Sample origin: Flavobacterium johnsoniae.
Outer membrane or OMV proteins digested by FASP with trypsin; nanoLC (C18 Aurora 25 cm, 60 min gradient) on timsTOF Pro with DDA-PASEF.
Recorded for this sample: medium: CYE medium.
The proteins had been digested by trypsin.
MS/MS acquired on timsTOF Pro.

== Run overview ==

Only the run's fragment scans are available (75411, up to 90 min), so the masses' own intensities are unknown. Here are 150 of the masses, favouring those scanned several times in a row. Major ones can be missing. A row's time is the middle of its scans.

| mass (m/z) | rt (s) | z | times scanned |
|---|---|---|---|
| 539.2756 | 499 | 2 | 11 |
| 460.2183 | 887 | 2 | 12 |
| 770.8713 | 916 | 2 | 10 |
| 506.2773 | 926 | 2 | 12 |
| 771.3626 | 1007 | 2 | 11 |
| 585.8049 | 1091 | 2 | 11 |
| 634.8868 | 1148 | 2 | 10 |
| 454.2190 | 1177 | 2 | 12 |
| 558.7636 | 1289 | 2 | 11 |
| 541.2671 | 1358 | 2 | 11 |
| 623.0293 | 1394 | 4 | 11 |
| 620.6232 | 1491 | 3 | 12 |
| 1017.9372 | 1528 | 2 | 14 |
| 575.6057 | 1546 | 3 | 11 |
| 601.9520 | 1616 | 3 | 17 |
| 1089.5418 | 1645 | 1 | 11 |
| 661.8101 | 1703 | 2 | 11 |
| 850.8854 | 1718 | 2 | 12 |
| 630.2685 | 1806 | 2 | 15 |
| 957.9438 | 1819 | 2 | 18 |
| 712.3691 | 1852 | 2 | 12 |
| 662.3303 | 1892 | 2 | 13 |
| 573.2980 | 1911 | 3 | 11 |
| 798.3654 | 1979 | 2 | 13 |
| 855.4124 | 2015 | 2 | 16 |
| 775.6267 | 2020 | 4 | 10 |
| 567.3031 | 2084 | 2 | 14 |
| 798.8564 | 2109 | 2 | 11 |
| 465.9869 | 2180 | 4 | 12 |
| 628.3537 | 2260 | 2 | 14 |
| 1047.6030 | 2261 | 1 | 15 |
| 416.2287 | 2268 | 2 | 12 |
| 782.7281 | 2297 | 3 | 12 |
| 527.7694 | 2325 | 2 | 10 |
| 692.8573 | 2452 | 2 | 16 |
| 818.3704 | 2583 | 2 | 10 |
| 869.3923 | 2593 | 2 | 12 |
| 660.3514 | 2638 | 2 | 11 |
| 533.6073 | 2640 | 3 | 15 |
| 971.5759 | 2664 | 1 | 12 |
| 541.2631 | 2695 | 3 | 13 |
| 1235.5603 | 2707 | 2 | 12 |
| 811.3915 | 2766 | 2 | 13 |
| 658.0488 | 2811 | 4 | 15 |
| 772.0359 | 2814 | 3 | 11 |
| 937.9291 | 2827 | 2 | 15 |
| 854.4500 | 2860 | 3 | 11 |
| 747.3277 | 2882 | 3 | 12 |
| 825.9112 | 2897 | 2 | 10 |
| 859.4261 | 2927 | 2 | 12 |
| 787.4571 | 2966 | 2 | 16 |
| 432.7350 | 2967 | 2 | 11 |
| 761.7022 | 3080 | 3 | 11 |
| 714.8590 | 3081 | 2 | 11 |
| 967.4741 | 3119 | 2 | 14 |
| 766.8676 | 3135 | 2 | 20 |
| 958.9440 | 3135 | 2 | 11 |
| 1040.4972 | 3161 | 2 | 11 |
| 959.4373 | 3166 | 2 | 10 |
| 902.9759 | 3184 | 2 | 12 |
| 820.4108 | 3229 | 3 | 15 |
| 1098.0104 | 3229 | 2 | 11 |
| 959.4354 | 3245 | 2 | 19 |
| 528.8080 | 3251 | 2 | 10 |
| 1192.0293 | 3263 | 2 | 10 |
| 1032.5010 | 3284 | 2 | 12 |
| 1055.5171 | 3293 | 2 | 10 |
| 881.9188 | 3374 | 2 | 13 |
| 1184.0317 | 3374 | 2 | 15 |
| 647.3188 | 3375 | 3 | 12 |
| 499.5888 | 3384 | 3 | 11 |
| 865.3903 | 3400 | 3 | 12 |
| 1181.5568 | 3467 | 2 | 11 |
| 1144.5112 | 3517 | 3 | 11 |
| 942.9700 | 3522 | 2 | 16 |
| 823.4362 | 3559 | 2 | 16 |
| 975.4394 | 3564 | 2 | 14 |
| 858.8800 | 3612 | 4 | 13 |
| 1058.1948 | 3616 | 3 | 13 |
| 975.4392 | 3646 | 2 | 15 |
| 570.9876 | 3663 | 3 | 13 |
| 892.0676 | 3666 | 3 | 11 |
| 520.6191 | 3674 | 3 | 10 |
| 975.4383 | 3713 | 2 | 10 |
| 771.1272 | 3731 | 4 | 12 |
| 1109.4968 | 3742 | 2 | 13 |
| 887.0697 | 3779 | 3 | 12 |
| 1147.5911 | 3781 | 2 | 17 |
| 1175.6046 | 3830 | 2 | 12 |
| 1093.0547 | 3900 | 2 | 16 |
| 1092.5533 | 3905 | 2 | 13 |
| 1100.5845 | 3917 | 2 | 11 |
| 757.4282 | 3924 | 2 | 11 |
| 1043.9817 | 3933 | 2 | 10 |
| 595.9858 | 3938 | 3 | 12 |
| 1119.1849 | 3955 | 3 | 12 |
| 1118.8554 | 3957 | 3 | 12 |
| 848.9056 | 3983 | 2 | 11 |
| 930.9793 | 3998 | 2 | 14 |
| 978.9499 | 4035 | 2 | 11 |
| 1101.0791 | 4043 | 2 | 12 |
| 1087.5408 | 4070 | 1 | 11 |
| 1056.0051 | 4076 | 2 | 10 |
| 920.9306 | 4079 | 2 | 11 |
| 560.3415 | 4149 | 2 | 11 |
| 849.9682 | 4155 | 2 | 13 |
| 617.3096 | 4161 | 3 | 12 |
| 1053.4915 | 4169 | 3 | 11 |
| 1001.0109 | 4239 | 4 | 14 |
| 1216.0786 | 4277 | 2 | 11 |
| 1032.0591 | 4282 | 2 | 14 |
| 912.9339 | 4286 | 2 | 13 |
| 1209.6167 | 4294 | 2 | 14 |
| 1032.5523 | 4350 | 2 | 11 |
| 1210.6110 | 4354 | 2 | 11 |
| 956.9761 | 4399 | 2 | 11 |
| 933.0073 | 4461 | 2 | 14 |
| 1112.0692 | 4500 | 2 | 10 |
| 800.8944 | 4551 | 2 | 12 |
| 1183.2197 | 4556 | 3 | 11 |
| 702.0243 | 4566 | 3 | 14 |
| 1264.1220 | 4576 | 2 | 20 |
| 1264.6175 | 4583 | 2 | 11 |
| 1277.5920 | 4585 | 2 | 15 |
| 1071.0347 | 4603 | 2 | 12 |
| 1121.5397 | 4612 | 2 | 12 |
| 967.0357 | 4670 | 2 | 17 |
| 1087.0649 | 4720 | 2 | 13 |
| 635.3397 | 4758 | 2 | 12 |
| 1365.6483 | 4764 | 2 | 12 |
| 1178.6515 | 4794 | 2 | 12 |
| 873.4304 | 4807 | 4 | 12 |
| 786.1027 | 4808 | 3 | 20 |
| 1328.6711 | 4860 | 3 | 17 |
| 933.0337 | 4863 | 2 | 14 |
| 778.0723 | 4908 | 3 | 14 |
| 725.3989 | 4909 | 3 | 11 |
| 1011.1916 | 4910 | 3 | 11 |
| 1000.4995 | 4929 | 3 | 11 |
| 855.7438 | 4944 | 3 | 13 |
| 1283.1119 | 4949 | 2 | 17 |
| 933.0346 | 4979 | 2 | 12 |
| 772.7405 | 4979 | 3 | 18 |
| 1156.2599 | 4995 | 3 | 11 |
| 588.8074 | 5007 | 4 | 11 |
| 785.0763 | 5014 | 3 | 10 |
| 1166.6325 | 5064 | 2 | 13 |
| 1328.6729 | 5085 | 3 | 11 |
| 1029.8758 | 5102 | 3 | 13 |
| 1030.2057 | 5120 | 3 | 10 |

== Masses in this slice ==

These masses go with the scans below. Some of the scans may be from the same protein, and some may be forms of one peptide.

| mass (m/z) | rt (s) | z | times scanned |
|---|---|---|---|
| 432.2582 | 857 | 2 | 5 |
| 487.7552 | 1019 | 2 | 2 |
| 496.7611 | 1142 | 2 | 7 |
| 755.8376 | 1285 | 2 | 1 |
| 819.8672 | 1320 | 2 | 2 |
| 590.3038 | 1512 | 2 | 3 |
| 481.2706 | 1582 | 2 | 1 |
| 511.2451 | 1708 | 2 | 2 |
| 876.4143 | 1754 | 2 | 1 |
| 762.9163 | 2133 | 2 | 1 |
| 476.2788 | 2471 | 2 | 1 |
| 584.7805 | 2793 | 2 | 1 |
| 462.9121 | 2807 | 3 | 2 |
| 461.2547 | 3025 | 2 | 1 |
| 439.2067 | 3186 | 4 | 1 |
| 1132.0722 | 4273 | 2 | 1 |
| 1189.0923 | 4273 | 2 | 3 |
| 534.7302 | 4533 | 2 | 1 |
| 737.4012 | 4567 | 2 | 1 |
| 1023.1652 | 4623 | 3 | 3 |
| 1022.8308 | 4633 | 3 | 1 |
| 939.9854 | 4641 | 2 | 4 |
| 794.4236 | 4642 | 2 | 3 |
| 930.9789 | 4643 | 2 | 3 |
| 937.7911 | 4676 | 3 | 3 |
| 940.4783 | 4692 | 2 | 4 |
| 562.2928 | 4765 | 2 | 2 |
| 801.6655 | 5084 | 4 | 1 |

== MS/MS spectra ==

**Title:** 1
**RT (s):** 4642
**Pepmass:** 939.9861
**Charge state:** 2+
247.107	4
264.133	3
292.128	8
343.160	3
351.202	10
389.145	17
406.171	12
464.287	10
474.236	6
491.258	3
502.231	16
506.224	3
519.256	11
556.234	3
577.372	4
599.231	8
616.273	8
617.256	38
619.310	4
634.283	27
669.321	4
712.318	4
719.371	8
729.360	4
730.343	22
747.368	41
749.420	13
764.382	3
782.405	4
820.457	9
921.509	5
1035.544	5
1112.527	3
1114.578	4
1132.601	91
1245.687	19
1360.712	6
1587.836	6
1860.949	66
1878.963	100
Interpreted peaks: p at 1878.963 | y(11) at 1132.601 | b(6) at 747.368 | b(5)-NH3 at 617.256 | b(5) at 634.283 | b(6)-NH3 at 730.343 | y(12) at 1245.687 | b(3)-NH3 at 389.145 | b(4)-NH3 at 502.231 | y(7) at 749.420 | b(3) at 406.171 | b(4) at 519.256 | y(3) at 351.202 | y(4) at 464.287 | y(8) at 820.457 | a(6) at 719.371 | b(2) at 292.128 | b(5)-H2O at 616.273 | y(13) at 1360.712 | y(15) at 1587.836 | y(9) at 921.509 | y(10) at 1035.544 | y(5) at 577.372 | b(6)-H2O at 729.360 | a(2) at 264.133 | int(NLD) at 343.160 | int(PNTAGD) at 556.234 | a(4) at 491.258 | int(YNLD) at 506.224
Rank 1: QYNLDLPNTAGDILFGK
Estimated confidence: very strong
Next best: none

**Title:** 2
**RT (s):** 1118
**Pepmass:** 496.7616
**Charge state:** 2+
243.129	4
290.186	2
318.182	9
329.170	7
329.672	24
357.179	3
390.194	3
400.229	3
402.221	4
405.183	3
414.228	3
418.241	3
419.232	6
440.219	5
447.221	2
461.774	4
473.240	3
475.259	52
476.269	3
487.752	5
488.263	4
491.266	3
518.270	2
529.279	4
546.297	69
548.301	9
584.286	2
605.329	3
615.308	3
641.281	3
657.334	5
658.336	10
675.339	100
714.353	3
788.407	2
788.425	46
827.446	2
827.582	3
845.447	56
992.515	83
Interpreted peaks: y(6) at 675.339 | p at 992.515 | y(5) at 546.297 | y(8) at 845.447 | y(4) at 475.259 | y(7) at 788.425 | b(3) at 318.182 | y(6)-H2O²⁺ at 329.170 | a(4) at 419.232 | y(6)-H2O at 657.334 | p-H2O²⁺ at 487.752 | y(5)-NH3 at 529.279 | y(8)-H2O²⁺ at 414.228 | y(3)-H2O at 400.229 | y(3) at 418.241 | a(3) at 290.186 | b(5) at 518.270 | y(8)-H2O at 827.446 | b(4) at 447.221
Rank 1: FGIEAGKDR
Estimated confidence: very strong
Next best: none

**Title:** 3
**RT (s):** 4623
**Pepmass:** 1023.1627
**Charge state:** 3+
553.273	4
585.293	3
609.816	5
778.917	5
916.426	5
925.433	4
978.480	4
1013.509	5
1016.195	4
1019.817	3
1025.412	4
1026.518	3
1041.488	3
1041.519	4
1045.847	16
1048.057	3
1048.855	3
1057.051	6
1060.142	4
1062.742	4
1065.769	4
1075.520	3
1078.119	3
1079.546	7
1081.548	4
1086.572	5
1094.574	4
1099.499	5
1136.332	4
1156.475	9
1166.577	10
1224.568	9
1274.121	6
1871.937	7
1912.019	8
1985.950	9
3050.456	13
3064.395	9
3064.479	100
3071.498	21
Interpreted peaks: y(10) at 1156.475 | b(17) at 1912.019 | b(19)²⁺ at 1057.051 | b(11)²⁺ at 609.816 | b(14)²⁺ at 778.917 | y(16)-H2O²⁺ at 916.426 | b(10)²⁺ at 553.273 | y(16)²⁺ at 925.433 | b(19)-H2O²⁺ at 1048.057
Rank 1: DRFSIGINAMLPIQQNLSNGNMEAN(deam)YR
Estimated confidence: very weak
Next best: DRFSIGINAMLPIQQNLSNGN(deam)MEANYR, very weak; DRFSIGINAMLPIQQNLSN(deam)GNMEANYR, very weak

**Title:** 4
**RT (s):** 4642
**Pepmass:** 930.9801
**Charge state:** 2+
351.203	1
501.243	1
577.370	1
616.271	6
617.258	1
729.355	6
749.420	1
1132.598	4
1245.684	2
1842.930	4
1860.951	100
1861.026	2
Interpreted peaks: p at 1860.951 | b(6) at 729.355 | b(5) at 616.271 | y(11) at 1132.598 | y(12) at 1245.684 | b(4)-H2O at 501.243 | y(7) at 749.420 | y(5) at 577.370 | y(3) at 351.203
Rank 1: QYNLD(-h2o)LPNTAGDILFGK
Estimated confidence: very weak
Next best: none

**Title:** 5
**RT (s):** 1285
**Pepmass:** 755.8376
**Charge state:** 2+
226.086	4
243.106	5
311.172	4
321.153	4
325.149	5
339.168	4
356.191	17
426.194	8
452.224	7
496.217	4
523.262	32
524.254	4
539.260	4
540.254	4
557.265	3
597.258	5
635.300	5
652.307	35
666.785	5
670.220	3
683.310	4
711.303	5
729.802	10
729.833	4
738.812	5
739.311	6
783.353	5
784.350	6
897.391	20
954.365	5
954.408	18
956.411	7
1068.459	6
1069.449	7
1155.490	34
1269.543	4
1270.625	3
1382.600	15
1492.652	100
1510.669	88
Interpreted peaks: p at 1510.669 | y(5) at 652.307 | y(10) at 1155.490 | y(4) at 523.262 | y(7) at 897.391 | y(8) at 954.408 | b(3) at 356.191 | y(12) at 1382.600 | b(4)-NH3 at 426.194 | y(3) at 452.224 | y(9) at 1068.459 | y(6) at 783.353 | b(2) at 243.106 | b(6)-NH3 at 597.258 | b(7)-NH3 at 711.303 | b(3)-NH3 at 339.168 | b(2)-NH3 at 226.086 | y(12)-NH3²⁺ at 683.310 | b(5)-H2O at 539.260 | y(2)-NH3 at 321.153 | b(5) at 557.265
Rank 1: QNLSNGNMEANYR
Estimated confidence: very strong
Next best: none

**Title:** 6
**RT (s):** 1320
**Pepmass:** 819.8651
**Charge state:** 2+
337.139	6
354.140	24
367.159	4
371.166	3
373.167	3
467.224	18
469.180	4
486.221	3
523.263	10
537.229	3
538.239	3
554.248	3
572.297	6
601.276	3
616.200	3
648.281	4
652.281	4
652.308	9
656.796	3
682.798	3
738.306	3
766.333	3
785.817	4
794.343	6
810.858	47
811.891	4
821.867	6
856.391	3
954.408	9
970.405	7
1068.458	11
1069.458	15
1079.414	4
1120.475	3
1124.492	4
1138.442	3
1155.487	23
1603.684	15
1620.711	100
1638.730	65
Relative to scan 5, the neutral mass is about 128.06 Da heavier. Shared peaks include scan 5's y(4), y(5), y(8), y(9) and y(10). Shifted by that mass: that scan's b(2) to 371.166 (b(3) here).
Interpreted peaks: p at 1638.730 | p-H2O²⁺ at 810.858 | b(3)-NH3 at 354.140 | y(10) at 1155.487 | b(4)-NH3 at 467.224 | y(9) iso1 at 1069.458 | y(9) at 1068.458 | y(4) at 523.263 | y(8) at 954.408 | y(5) at 652.308 | b(9)-NH3 at 970.405 | b(3) at 371.166 | y(12)-H2O²⁺ at 682.798 | b(8) at 856.391
Rank 1: QQNLSNGNMEANYR
Estimated confidence: very strong
Next best: none

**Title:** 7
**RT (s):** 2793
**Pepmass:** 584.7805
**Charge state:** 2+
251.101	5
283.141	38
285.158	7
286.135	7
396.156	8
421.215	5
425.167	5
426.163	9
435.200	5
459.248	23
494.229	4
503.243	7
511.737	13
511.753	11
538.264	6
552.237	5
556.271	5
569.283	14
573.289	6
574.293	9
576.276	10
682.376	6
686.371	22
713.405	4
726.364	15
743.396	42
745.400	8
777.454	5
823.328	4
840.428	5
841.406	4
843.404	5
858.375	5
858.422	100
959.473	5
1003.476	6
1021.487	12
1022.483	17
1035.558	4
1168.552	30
Interpreted peaks: y(7) at 858.422 | y(6) at 743.396 | a(2) at 283.141 | p at 1168.552 | y(3) at 459.248 | y(5) at 686.371 | y(6)-NH3 at 726.364 | y(8) at 1021.487 | b(3) at 426.163 | int(GLN) at 285.158 | y(4) at 573.289 | y(8)-H2O at 1003.476 | y(4)-NH3 at 556.271 | y(7)-NH3 at 841.406
Rank 1: FYDGLNFHR
Estimated confidence: very strong
Next best: none

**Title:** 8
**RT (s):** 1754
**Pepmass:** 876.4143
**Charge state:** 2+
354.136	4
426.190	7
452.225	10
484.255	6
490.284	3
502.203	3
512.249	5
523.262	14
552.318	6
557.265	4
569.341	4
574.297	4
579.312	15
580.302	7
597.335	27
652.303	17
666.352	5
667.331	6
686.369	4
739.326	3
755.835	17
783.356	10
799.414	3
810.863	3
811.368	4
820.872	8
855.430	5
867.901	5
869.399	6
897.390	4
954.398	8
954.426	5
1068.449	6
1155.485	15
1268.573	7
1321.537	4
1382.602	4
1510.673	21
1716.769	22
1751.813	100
Against scan 6, this peptide measures about 113.10 Da heavier. Shared peaks include that scan's y(4), y(5), y(8), y(9) and y(10). Shifted by that mass: that scan's b(3) to 484.255 (b(4) here).
Interpreted peaks: p at 1751.813 | b(5) at 597.335 | y(13) at 1510.673 | y(5) at 652.303 | y(13)²⁺ at 755.835 | y(10) at 1155.485 | y(4) at 523.262 | y(3) at 452.225 | y(6) at 783.356 | y(8) at 954.398 | y(11) at 1268.573 | b(5)-NH3 at 580.302 | y(9) at 1068.449 | b(6)-NH3 at 667.331 | b(4) at 484.255 | p-NH3²⁺ at 867.901 | b(8) at 855.430 | b(6)-H2O at 666.352 | a(5) at 569.341 | y(14)-NH3²⁺ at 811.368 | y(12) at 1382.602 | y(7) at 897.390 | y(14)-H2O²⁺ at 810.863
Rank 1: IQQNLSNGNMEANYR
Estimated confidence: very strong
Next best: none

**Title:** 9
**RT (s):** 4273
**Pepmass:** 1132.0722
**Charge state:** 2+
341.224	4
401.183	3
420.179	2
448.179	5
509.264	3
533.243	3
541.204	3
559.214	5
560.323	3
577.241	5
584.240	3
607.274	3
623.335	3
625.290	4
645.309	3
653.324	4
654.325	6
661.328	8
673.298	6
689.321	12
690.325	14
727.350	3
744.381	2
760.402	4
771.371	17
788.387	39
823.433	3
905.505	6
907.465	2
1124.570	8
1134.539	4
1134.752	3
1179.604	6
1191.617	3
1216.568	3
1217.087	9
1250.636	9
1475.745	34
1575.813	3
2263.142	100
Interpreted peaks: p at 2263.142 | b(7) at 788.387 | y(14) at 1475.745 | b(7)-NH3 at 771.371 | b(6) at 689.321 | y(12) at 1250.636 | a(6) at 661.328 | y(11) at 1179.604 | b(5)-NH3 at 559.214 | b(4) at 448.179 | y(5) at 653.324 | a(7) at 760.402
Rank 1: ANDFQIVPQAGLAGEVYQTNK
Estimated confidence: strong
Next best: none

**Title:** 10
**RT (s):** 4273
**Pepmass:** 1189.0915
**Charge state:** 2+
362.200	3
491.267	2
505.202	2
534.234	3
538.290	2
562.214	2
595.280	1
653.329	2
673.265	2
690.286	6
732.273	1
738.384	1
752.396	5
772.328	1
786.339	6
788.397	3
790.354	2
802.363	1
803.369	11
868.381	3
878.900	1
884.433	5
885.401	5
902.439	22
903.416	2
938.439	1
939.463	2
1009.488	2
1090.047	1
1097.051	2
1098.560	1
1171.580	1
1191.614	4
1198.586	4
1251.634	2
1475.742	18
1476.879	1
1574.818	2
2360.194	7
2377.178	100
Against scan 9, the neutral mass is about 114.04 Da heavier. Recurring here: scan 9's y(5) and y(14). Moved by the same mass: scan 9's b(6) to 803.369 (b(7) here), b(7) to 902.439 (b(8) here).
Interpreted peaks: p at 2377.178 | b(8) at 902.439 | y(14) at 1475.742 | b(7) at 803.369 | b(7)-NH3 at 786.339 | b(6) at 690.286 | b(8)-NH3 at 885.401 | b(8)-H2O at 884.433 | y(6) at 752.396 | b(11) at 1198.586 | y(3) at 362.200 | y(5) at 653.329 | int(NDFQ) at 505.202 | b(6)-NH3 at 673.265 | y(9) at 1009.488 | y(15) at 1574.818 | y(14)²⁺ at 738.384
Rank 1: NANDFQIVPQAGLAGEVYQTNK
Estimated confidence: strong
Next best: none

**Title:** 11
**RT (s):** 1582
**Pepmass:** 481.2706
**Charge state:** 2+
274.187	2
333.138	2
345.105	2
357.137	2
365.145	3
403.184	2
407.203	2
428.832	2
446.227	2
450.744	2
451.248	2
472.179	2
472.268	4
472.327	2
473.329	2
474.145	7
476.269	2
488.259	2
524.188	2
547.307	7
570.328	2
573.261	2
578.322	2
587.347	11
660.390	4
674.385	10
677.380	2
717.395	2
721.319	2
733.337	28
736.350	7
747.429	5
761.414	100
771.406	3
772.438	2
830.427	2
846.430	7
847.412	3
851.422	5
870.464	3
Interpreted peaks: y(7) at 761.414 | y(5) at 587.347 | y(6) at 674.385 | p-H2O²⁺ at 472.268 | y(5)-NH3 at 570.328 | y(4) at 472.327
Rank 1: TVSSDAIIR
Estimated confidence: very strong
Next best: none

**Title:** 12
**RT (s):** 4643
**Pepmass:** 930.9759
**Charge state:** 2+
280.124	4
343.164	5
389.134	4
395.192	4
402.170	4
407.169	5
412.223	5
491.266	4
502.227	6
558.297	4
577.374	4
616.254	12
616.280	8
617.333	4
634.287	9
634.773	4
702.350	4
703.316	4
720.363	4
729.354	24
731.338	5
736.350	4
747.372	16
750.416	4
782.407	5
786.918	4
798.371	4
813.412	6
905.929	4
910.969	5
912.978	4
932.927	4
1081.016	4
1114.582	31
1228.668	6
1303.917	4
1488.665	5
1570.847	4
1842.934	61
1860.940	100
Interpreted peaks: p at 1860.940 | y(11) at 1114.582 | b(6)-H2O at 729.354 | b(6) at 747.372 | b(5) at 634.287 | b(5)-H2O at 616.280 | b(4)-NH3 at 502.227 | int(NLD) at 343.164 | y(5) at 577.374
Rank 1: QYNLDLPNT(-h2o)AGDILFGK
Estimated confidence: very weak
Next best: QYNLDLPNTAGD(-h2o)ILFGK, very weak

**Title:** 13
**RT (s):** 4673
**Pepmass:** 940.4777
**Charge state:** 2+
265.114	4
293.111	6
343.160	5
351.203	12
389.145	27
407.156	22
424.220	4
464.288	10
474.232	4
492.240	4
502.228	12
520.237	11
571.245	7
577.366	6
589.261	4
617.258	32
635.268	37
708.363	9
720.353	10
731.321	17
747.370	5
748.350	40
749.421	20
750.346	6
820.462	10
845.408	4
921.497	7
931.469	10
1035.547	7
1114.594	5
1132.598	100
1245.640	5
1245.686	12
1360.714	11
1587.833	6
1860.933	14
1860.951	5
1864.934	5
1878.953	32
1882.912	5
Relative to scan 1, this peptide measures about 0.98 Da heavier. The peaks in common include scan 1's y(7), y(8), y(9), y(10), y(11), y(12), y(13) and y(15). Shifted by that mass: that scan's b(2) to 293.111, b(3) to 407.156, b(4) to 520.237, b(5) to 635.268, b(6) to 748.350.
Interpreted peaks: y(11) at 1132.598 | b(6) at 748.350 | b(5) at 635.268 | b(5)-H2O at 617.258 | b(3)-H2O at 389.145 | b(3) at 407.156 | y(7) at 749.421 | b(6)-NH3 at 731.321 | b(4)-H2O at 502.228 | y(12) at 1245.686 | y(3) at 351.203 | y(13) at 1360.714 | b(4) at 520.237 | y(4) at 464.288 | p-H2O²⁺ at 931.469 | a(6) at 720.353 | y(8) at 820.462 | y(10) at 1035.547 | y(9) at 921.497 | y(5) at 577.366 | y(15) at 1587.833 | b(2) at 293.111 | int(NLD) at 343.160 | y(11)-H2O at 1114.594 | b(7) at 845.408 | a(2) at 265.114
Rank 1: Q(deam)YNLDLPNTAGDILFGK
Estimated confidence: strong
Next best: none

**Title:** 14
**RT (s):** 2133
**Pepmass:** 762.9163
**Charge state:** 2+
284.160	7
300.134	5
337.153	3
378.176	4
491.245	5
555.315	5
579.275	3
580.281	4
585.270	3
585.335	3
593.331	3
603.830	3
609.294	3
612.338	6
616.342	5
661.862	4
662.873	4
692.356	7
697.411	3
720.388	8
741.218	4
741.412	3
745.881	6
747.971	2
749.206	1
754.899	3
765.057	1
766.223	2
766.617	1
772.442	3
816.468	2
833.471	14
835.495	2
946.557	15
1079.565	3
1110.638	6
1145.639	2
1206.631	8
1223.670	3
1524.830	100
Interpreted peaks: p at 1524.830 | y(8) at 946.557 | y(7) at 833.471 | y(6) at 720.388 | y(10)-NH3 at 1206.631 | b(6) at 692.356 | b(3)-H2O at 284.160 | y(10)²⁺ at 612.338 | y(4) at 491.245 | y(9)²⁺ at 555.315 | y(11)²⁺ at 661.862 | b(5) at 579.275 | y(10)-NH3²⁺ at 603.830 | y(10) at 1223.670 | b(10)-H2O at 1145.639
Rank 1: TTVNYILKTENTK
Estimated confidence: very strong
Next best: none

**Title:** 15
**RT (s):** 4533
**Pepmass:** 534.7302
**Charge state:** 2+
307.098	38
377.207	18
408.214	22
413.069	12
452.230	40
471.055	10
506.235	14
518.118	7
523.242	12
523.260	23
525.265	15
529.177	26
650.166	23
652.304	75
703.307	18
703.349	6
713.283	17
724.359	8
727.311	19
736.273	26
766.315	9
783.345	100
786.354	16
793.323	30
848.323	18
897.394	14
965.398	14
Relative to scan 5, this peptide measures about 442.21 Da lighter. The peaks in common include that scan's y(3), y(4), y(5), y(6) and y(7).
Interpreted peaks: y(6) at 783.345 | y(5) at 652.304 | y(3) at 452.230 | b(5)-NH3 at 529.177 | y(4) at 523.260 | y(7) at 897.394 | y(4)-NH3 at 506.235 | y(6)-NH3 at 766.315
Rank 1: NGNMEANYR
Estimated confidence: very strong
Next best: none

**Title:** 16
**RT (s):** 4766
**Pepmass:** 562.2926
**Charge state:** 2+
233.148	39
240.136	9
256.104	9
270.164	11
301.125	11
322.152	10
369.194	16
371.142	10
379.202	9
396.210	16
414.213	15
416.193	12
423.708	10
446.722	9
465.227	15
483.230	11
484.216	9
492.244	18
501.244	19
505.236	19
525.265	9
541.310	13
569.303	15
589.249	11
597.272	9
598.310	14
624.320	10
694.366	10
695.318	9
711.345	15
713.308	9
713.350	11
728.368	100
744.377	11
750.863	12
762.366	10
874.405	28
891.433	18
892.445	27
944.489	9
Interpreted peaks: b(6) at 728.368 | y(2) at 233.148 | b(7)-NH3 at 874.405 | b(4) at 501.244 | int(NLNY) at 505.236 | y(4)-H2O at 492.244 | b(7) at 891.433 | b(3)-H2O at 369.194 | y(3) at 396.210 | b(6)-NH3 at 711.345 | b(4)-H2O at 483.230 | b(4)-NH3 at 484.216 | b(2)-H2O at 256.104
Rank 1: WSINLNYTL
Estimated confidence: strong
Next best: none

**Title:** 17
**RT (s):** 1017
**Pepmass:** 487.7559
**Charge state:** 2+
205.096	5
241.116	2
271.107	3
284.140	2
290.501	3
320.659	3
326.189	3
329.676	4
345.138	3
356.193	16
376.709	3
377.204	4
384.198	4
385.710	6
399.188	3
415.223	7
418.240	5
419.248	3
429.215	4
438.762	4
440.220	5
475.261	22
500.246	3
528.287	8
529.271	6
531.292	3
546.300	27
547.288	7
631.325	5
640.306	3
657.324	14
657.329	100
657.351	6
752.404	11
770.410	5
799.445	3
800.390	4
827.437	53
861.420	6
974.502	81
Relative to scan 2, the neutral mass is about 18.01 Da lighter. Recurring here: that scan's y(3), y(4) and y(5). Moved by the same mass: that scan's b(4) to 429.215, b(5) to 500.246, y(6) to 657.329, y(7) to 770.410, y(8) to 827.437.
Interpreted peaks: y(6) at 657.329 | p at 974.502 | y(8) at 827.437 | y(5) at 546.300 | y(4) at 475.261 | y(7)-H2O at 752.404 | y(5)-H2O at 528.287 | y(7)²⁺ at 385.710 | y(5)-NH3 at 529.271 | y(3) at 418.240 | y(7) at 770.410 | b(2) at 205.096 | b(4) at 429.215 | b(8) at 800.390 | y(6)-NH3²⁺ at 320.659 | b(5) at 500.246 | y(6)-NH3 at 640.306 | y(7)-H2O²⁺ at 376.709
Rank 1: FGIE(-h2o)AGKDR
Estimated confidence: strong
Next best: none

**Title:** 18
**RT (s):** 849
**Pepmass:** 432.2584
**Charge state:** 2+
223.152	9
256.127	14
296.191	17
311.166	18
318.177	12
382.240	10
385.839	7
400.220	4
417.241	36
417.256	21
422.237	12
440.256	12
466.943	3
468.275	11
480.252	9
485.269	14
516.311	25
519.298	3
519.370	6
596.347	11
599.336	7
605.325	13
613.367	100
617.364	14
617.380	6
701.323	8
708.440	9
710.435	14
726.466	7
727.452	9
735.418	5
Interpreted peaks: y(6) at 613.367 | y(4) at 417.241 | y(5) at 516.311 | y(3) at 318.177 | y(6)-NH3 at 596.347 | a(2) at 223.152 | y(4)-NH3 at 400.220
Rank 1: HLPVVNGK
Estimated confidence: very strong
Next best: none

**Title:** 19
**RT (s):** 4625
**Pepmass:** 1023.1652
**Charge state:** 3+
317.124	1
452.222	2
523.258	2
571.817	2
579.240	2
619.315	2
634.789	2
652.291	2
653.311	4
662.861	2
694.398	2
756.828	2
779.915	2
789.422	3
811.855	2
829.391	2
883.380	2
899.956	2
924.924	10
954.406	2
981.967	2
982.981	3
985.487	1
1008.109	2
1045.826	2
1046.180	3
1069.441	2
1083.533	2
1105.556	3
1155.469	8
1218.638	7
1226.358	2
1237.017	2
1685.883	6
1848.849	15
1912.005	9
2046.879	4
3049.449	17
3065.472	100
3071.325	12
Interpreted peaks: y(16) at 1848.849 | y(16)²⁺ at 924.924 | b(17) at 1912.005 | y(10) at 1155.469 | b(11) at 1218.638 | b(10) at 1105.556 | b(7) at 789.422 | b(5) at 619.315 | y(4) at 523.258 | b(16)²⁺ at 899.956 | y(8) at 954.406 | y(11)²⁺ at 634.789 | y(3) at 452.222 | y(5) at 652.291 | int(NAM) at 317.124
Rank 1: DRFSIGINAMLPIQQNLSNGNMEANYR isolated at M+1
Estimated confidence: strong
Next best: none

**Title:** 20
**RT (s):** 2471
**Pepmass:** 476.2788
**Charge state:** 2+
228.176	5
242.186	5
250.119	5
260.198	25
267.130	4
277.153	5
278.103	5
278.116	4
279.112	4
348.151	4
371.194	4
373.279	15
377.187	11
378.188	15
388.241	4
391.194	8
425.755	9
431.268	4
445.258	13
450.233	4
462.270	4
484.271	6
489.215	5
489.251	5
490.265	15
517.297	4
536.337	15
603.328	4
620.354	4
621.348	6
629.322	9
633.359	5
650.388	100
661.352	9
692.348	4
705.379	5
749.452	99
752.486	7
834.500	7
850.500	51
Against scan 14, this peptide measures about 573.27 Da lighter. Recurring here: that scan's b(6). Moved by the same mass: scan 14's y(7) to 260.198 (y(2) here), y(8) to 373.279 (y(3) here), y(10) to 650.388 (y(5) here).
Interpreted peaks: y(5) at 650.388 | y(6) at 749.452 | y(7) at 850.500 | y(2) at 260.198 | int(VNYI) at 490.265 | y(3) at 373.279 | y(4) at 536.337 | y(7)²⁺ at 425.755 | int(NYI) at 391.194 | int(YI) at 277.153 | y(2)-H2O at 242.186 | y(5)-NH3 at 633.359 | b(6) at 692.348
Rank 1: TTVNYILK
Estimated confidence: very strong
Next best: none

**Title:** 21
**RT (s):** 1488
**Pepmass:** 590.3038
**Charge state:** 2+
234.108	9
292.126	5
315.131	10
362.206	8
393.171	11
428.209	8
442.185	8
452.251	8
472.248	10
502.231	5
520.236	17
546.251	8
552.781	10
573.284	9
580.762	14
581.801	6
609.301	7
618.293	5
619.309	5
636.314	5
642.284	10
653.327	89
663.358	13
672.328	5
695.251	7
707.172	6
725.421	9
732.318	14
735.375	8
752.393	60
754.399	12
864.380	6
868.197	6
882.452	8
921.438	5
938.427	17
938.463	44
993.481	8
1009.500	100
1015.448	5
Against scan 10, the neutral mass is about 1197.58 Da lighter. The peaks in common include scan 10's y(3), y(5), y(6) and y(9).
Interpreted peaks: y(9) at 1009.500 | y(5) at 653.327 | y(6) at 752.393 | y(8) at 938.463 | y(10)-H2O²⁺ at 552.781 | y(4)-H2O at 472.248 | y(6)-NH3 at 735.375 | b(5) at 428.209 | y(3) at 362.206 | p-NH3²⁺ at 581.801 | y(8)-NH3 at 921.438 | b(7)-H2O at 672.328
Rank 1: GLAGEVYQTNK
Estimated confidence: very strong
Next best: none

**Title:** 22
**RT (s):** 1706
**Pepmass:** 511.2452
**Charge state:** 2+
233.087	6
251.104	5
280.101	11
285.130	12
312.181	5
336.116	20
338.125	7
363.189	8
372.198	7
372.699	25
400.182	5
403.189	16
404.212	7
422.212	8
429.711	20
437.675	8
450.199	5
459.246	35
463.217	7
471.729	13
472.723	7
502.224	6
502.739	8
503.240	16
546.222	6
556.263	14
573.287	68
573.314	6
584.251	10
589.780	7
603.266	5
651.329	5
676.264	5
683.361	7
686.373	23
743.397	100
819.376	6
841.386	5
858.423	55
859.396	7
Against scan 7, the neutral mass is about 147.07 Da lighter. Shared peaks include scan 7's y(3), y(4), y(5), y(6) and y(7).
Interpreted peaks: y(6) at 743.397 | y(4) at 573.287 | y(7) at 858.423 | y(3) at 459.246 | y(5) at 686.373 | y(7)²⁺ at 429.711 | b(3) at 336.116 | y(4)-NH3 at 556.263 | p-NH3²⁺ at 502.739 | y(6)²⁺ at 372.198 | b(5)-NH3 at 546.222 | a(2) at 251.104 | y(2) at 312.181 | y(7)-NH3 at 841.386 | int(DGLN) at 400.182
Rank 1: YDGLNFHR
Estimated confidence: very strong
Next best: none

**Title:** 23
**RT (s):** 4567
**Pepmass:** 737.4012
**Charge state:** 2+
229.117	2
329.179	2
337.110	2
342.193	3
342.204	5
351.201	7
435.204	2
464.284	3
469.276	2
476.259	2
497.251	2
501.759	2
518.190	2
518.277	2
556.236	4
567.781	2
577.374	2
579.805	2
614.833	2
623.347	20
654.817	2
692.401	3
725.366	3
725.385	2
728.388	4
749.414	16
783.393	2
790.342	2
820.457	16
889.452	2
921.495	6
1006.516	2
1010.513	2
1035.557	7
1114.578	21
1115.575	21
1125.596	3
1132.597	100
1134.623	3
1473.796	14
Against scan 1, the neutral mass is about 405.17 Da lighter. Shared peaks include scan 1's y(3), y(4), y(5), y(7), y(8), y(9), y(10) and y(11). Moved by the same mass: scan 1's b(5) to 229.117 (b(2) here), b(6) to 342.204 (b(3) here).
Interpreted peaks: y(11) at 1132.597 | y(11)-NH3 at 1115.575 | y(11)-H2O at 1114.578 | y(12)²⁺ at 623.347 | y(8) at 820.457 | y(7) at 749.414 | p at 1473.796 | y(3) at 351.201 | y(10) at 1035.557 | y(9) at 921.495 | b(3) at 342.204 | p-H2O²⁺ at 728.388 | int(PNTAGD) at 556.236 | y(4) at 464.284 | y(6) at 692.401 | b(10) at 1010.513 | y(5) at 577.374 | b(7) at 725.385 | y(10)²⁺ at 518.277 | y(12)-NH3²⁺ at 614.833 | b(2) at 229.117
Rank 1: LDLPNTAGDILFGK
Estimated confidence: very strong
Next best: none

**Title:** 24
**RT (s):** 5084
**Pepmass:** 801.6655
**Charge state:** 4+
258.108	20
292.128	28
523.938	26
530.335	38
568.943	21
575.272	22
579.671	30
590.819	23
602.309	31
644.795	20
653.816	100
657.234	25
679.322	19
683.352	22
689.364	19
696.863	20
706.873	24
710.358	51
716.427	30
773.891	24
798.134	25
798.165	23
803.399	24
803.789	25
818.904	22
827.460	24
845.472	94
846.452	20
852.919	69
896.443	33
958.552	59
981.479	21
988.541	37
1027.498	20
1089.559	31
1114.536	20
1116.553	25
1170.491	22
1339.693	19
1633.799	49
Interpreted peaks: b(12)²⁺ at 653.816 | y(7) at 845.472 | b(16)²⁺ at 852.919 | y(8) at 958.552 | b(13)²⁺ at 710.358 | b(15) at 1633.799 | y(4) at 530.335 | y(6) at 716.427 | y(7)-H2O at 827.460 | b(16)³⁺ at 568.943 | b(12)-H2O²⁺ at 644.795 | b(22)-H2O²⁺ at 1114.536 | b(6) at 679.322
Rank 1: HTVFGHVVEGQDIVDAVAQGDALESVEIIR
Estimated confidence: strong
Next best: none

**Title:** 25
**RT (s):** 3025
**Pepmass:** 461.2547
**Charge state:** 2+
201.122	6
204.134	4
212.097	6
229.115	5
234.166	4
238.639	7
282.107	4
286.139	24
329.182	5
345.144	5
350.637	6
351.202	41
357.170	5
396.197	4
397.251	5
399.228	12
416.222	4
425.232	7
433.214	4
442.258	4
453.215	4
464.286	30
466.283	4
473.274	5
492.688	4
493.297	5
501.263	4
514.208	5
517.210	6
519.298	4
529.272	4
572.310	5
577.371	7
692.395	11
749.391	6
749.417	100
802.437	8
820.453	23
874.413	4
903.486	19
Compared with scan 23, this peptide measures about 552.29 Da lighter. Recurring here: scan 23's y(3), y(4), y(5), y(6), y(7) and y(8).
Interpreted peaks: y(7) at 749.417 | y(3) at 351.202 | y(4) at 464.286 | int(GDI) at 286.139 | y(8) at 820.453 | y(6) at 692.395 | y(8)-H2O at 802.437 | y(5) at 577.371 | b(4) at 345.144 | y(2) at 204.134
Rank 1: TAGDILFGK
Estimated confidence: very strong
Next best: none

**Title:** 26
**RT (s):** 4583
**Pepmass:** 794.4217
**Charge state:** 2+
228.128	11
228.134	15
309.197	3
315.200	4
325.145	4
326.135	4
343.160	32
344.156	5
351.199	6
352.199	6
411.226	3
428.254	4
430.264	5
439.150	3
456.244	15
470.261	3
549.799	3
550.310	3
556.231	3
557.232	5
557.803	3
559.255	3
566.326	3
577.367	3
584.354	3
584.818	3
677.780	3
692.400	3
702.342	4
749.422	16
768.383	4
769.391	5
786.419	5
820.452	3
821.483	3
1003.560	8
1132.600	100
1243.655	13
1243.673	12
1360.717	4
Compared with scan 23, this peptide measures about 114.04 Da heavier. The peaks in common include that scan's y(3), y(5), y(6), y(7), y(8) and y(11). Moved by the same mass: scan 23's b(2) to 343.160 (b(3) here), b(3) to 456.244 (b(4) here).
Interpreted peaks: y(11) at 1132.600 | b(3) at 343.160 | y(7) at 749.422 | b(4) at 456.244 | b(2) at 228.134 | y(3) at 351.199 | int(NTAG) at 344.156 | y(13) at 1360.717 | b(3)-H2O at 325.145 | b(3)-NH3 at 326.135 | b(7) at 768.383 | y(8) at 820.452 | int(PNTAGD) at 556.231 | y(11)-H2O²⁺ at 557.803 | y(5) at 577.367 | y(6) at 692.400
Rank 1: NLDLPNTAGDILFGK
Estimated confidence: very strong
Next best: none

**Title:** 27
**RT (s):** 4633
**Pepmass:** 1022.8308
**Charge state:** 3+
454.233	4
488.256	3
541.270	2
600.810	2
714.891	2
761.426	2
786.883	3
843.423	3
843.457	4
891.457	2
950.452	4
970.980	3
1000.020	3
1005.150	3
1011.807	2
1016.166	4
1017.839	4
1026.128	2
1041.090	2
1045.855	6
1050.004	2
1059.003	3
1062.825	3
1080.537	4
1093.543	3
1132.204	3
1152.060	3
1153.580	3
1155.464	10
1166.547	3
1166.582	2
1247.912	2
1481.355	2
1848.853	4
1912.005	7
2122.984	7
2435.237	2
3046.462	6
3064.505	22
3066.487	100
Interpreted peaks: p at 3066.487 | y(10) at 1155.464 | b(17) at 1912.005 | y(16) at 1848.853 | b(18)²⁺ at 1000.020 | b(16)-NH3²⁺ at 891.457 | b(11)-H2O²⁺ at 600.810 | b(13)²⁺ at 714.891
Rank 1: DRFSIGINAMLPIQQNLSNGNMEANYR
Estimated confidence: weak
Next best: none

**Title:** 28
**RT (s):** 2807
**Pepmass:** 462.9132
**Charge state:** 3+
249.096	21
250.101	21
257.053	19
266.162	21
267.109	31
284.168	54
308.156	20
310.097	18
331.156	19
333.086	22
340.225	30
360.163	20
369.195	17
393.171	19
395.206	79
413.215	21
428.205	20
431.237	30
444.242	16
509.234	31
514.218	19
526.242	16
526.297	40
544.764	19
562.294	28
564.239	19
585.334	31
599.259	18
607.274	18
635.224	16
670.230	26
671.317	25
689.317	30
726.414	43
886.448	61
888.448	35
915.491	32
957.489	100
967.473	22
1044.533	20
Interpreted peaks: y(7) at 915.491 | b(5) at 585.334 | y(5) at 689.317 | y(3) at 431.237 | y(5)-H2O at 671.317 | y(8) at 1044.533
Rank 1: ITQEIIEEHFK
Estimated confidence: strong
Next best: none

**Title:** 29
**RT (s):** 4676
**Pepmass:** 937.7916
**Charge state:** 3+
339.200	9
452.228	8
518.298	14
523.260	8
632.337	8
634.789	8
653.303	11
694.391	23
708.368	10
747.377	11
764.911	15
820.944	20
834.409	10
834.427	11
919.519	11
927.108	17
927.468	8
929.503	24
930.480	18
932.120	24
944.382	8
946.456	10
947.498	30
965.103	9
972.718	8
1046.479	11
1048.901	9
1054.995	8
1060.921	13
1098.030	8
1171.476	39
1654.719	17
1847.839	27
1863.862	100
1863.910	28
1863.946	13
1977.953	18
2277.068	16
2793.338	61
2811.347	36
Interpreted peaks: y(10) at 1171.476 | p at 2811.347 | b(9) at 947.498 | y(16)-NH3 at 1847.839 | p-NH3³⁺ at 932.120 | int(PIQQNL) at 694.391 | b(9)-NH3 at 930.480 | y(17) at 1977.953 | y(14) at 1654.719 | b(5) at 518.298 | y(18)-NH3²⁺ at 1046.479 | b(8) at 834.409 | int(PIQ) at 339.200 | b(6) at 632.337 | y(3) at 452.228 | y(4) at 523.260 | y(18)²⁺ at 1054.995
Rank 1: FSIGINAMLPIQQNLSNGNM(ox)EANYR
Estimated confidence: strong
Next best: none

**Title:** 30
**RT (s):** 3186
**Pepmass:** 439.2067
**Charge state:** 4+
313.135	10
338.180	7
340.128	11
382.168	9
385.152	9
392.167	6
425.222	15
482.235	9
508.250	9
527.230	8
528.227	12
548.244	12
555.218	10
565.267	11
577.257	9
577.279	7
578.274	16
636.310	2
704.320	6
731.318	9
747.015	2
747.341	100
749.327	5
Interpreted peaks: -
Rank 1: no confident match

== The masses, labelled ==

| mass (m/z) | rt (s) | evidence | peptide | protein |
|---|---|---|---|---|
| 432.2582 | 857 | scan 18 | HLPVVNGK | CBS domain-containing protein (A0A1M5HIM7) |
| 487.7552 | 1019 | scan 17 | FGIE(-h2o)AGKDR | Transporter (A0A1M5JLB0) |
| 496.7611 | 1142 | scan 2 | FGIEAGKDR | Transporter (A0A1M5JLB0) |
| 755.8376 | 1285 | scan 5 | QNLSNGNMEANYR | Transporter (A0A1M5JLB0) |
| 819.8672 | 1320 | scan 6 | QQNLSNGNMEANYR | Transporter (A0A1M5JLB0) |
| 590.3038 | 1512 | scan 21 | GLAGEVYQTNK | Transporter (A0A1M5JLB0) |
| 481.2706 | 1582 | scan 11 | TVSSDAIIR | CBS domain-containing protein (A0A1M5HIM7) |
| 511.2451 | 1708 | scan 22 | YDGLNFHR | Peptidyl-prolyl cis-trans isomerase (A5FHU6) |
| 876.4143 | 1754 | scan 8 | IQQNLSNGNMEANYR | Transporter (A0A1M5JLB0) |
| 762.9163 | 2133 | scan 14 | TTVNYILKTENTK | Transporter (A0A1M5JLB0) |
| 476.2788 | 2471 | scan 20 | TTVNYILK | Transporter (A0A1M5JLB0) |
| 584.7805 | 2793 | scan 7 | FYDGLNFHR | Peptidyl-prolyl cis-trans isomerase (A5FHU6) |
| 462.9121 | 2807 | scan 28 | ITQEIIEEHFK | Uncharacterized protein (A5FDV1) |
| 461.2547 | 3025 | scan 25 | TAGDILFGK | Transporter (A0A1M5JLB0) |
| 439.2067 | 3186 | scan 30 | not assigned | - |
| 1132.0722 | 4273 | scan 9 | ANDFQIVPQAGLAGEVYQTNK | Transporter (A0A1M5JLB0) |
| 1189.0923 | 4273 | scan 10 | NANDFQIVPQAGLAGEVYQTNK | Transporter (A0A1M5JLB0) |
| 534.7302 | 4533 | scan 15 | NGNMEANYR | Transporter (A0A1M5JLB0) |
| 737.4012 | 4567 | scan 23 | LDLPNTAGDILFGK | Transporter (A0A1M5JLB0) |
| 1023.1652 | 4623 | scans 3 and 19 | DRFSIGINAMLPIQQNLSNGNMEANYR isolated at M+1 | Transporter (A0A1M5JLB0) |
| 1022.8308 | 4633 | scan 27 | DRFSIGINAMLPIQQNLSNGNMEANYR (uncertain) | Transporter (A0A1M5JLB0), if the peptide is right |
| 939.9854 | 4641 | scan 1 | QYNLDLPNTAGDILFGK | Transporter (A0A1M5JLB0) |
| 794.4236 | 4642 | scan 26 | NLDLPNTAGDILFGK | Transporter (A0A1M5JLB0) |
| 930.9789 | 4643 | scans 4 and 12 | QYNLD(-h2o)LPNTAGDILFGK (only a guess) | Transporter (A0A1M5JLB0), if the peptide is right |
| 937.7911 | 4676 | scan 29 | FSIGINAMLPIQQNLSNGNM(ox)EANYR | Transporter (A0A1M5JLB0) |
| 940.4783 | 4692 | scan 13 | Q(deam)YNLDLPNTAGDILFGK | Transporter (A0A1M5JLB0) |
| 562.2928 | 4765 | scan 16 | WSINLNYTL | Transporter (A0A1M5JLB0) |
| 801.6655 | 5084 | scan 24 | HTVFGHVVEGQDIVDAVAQGDALESVEIIR | Peptidyl-prolyl cis-trans isomerase (A5FHU6) |

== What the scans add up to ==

- Scans 1, 2, 5, 6, 8, 9, 10, 13, 14, 15, 16, 17, 19, 20, 21, 23, 25, 26 and 29: 17 peptides of Transporter (SAMN05444388_102590, A0A1M5JLB0). These scans cover residues 207-219 and 238-319 of its 319 residues. Scans 3, 4, 12 and 27 may belong here too.
- Scans 7, 22 and 24: 3 peptides of Peptidyl-prolyl cis-trans isomerase (Fjoh_2191, A5FHU6). These scans cover residues 51-59 and 127-156 of its 310 residues.
- Scans 11 and 18: 2 peptides of CBS domain-containing protein (SAMN05444388_101878, A0A1M5HIM7). These scans cover residues 38-45 and 91-99 of its 139 residues.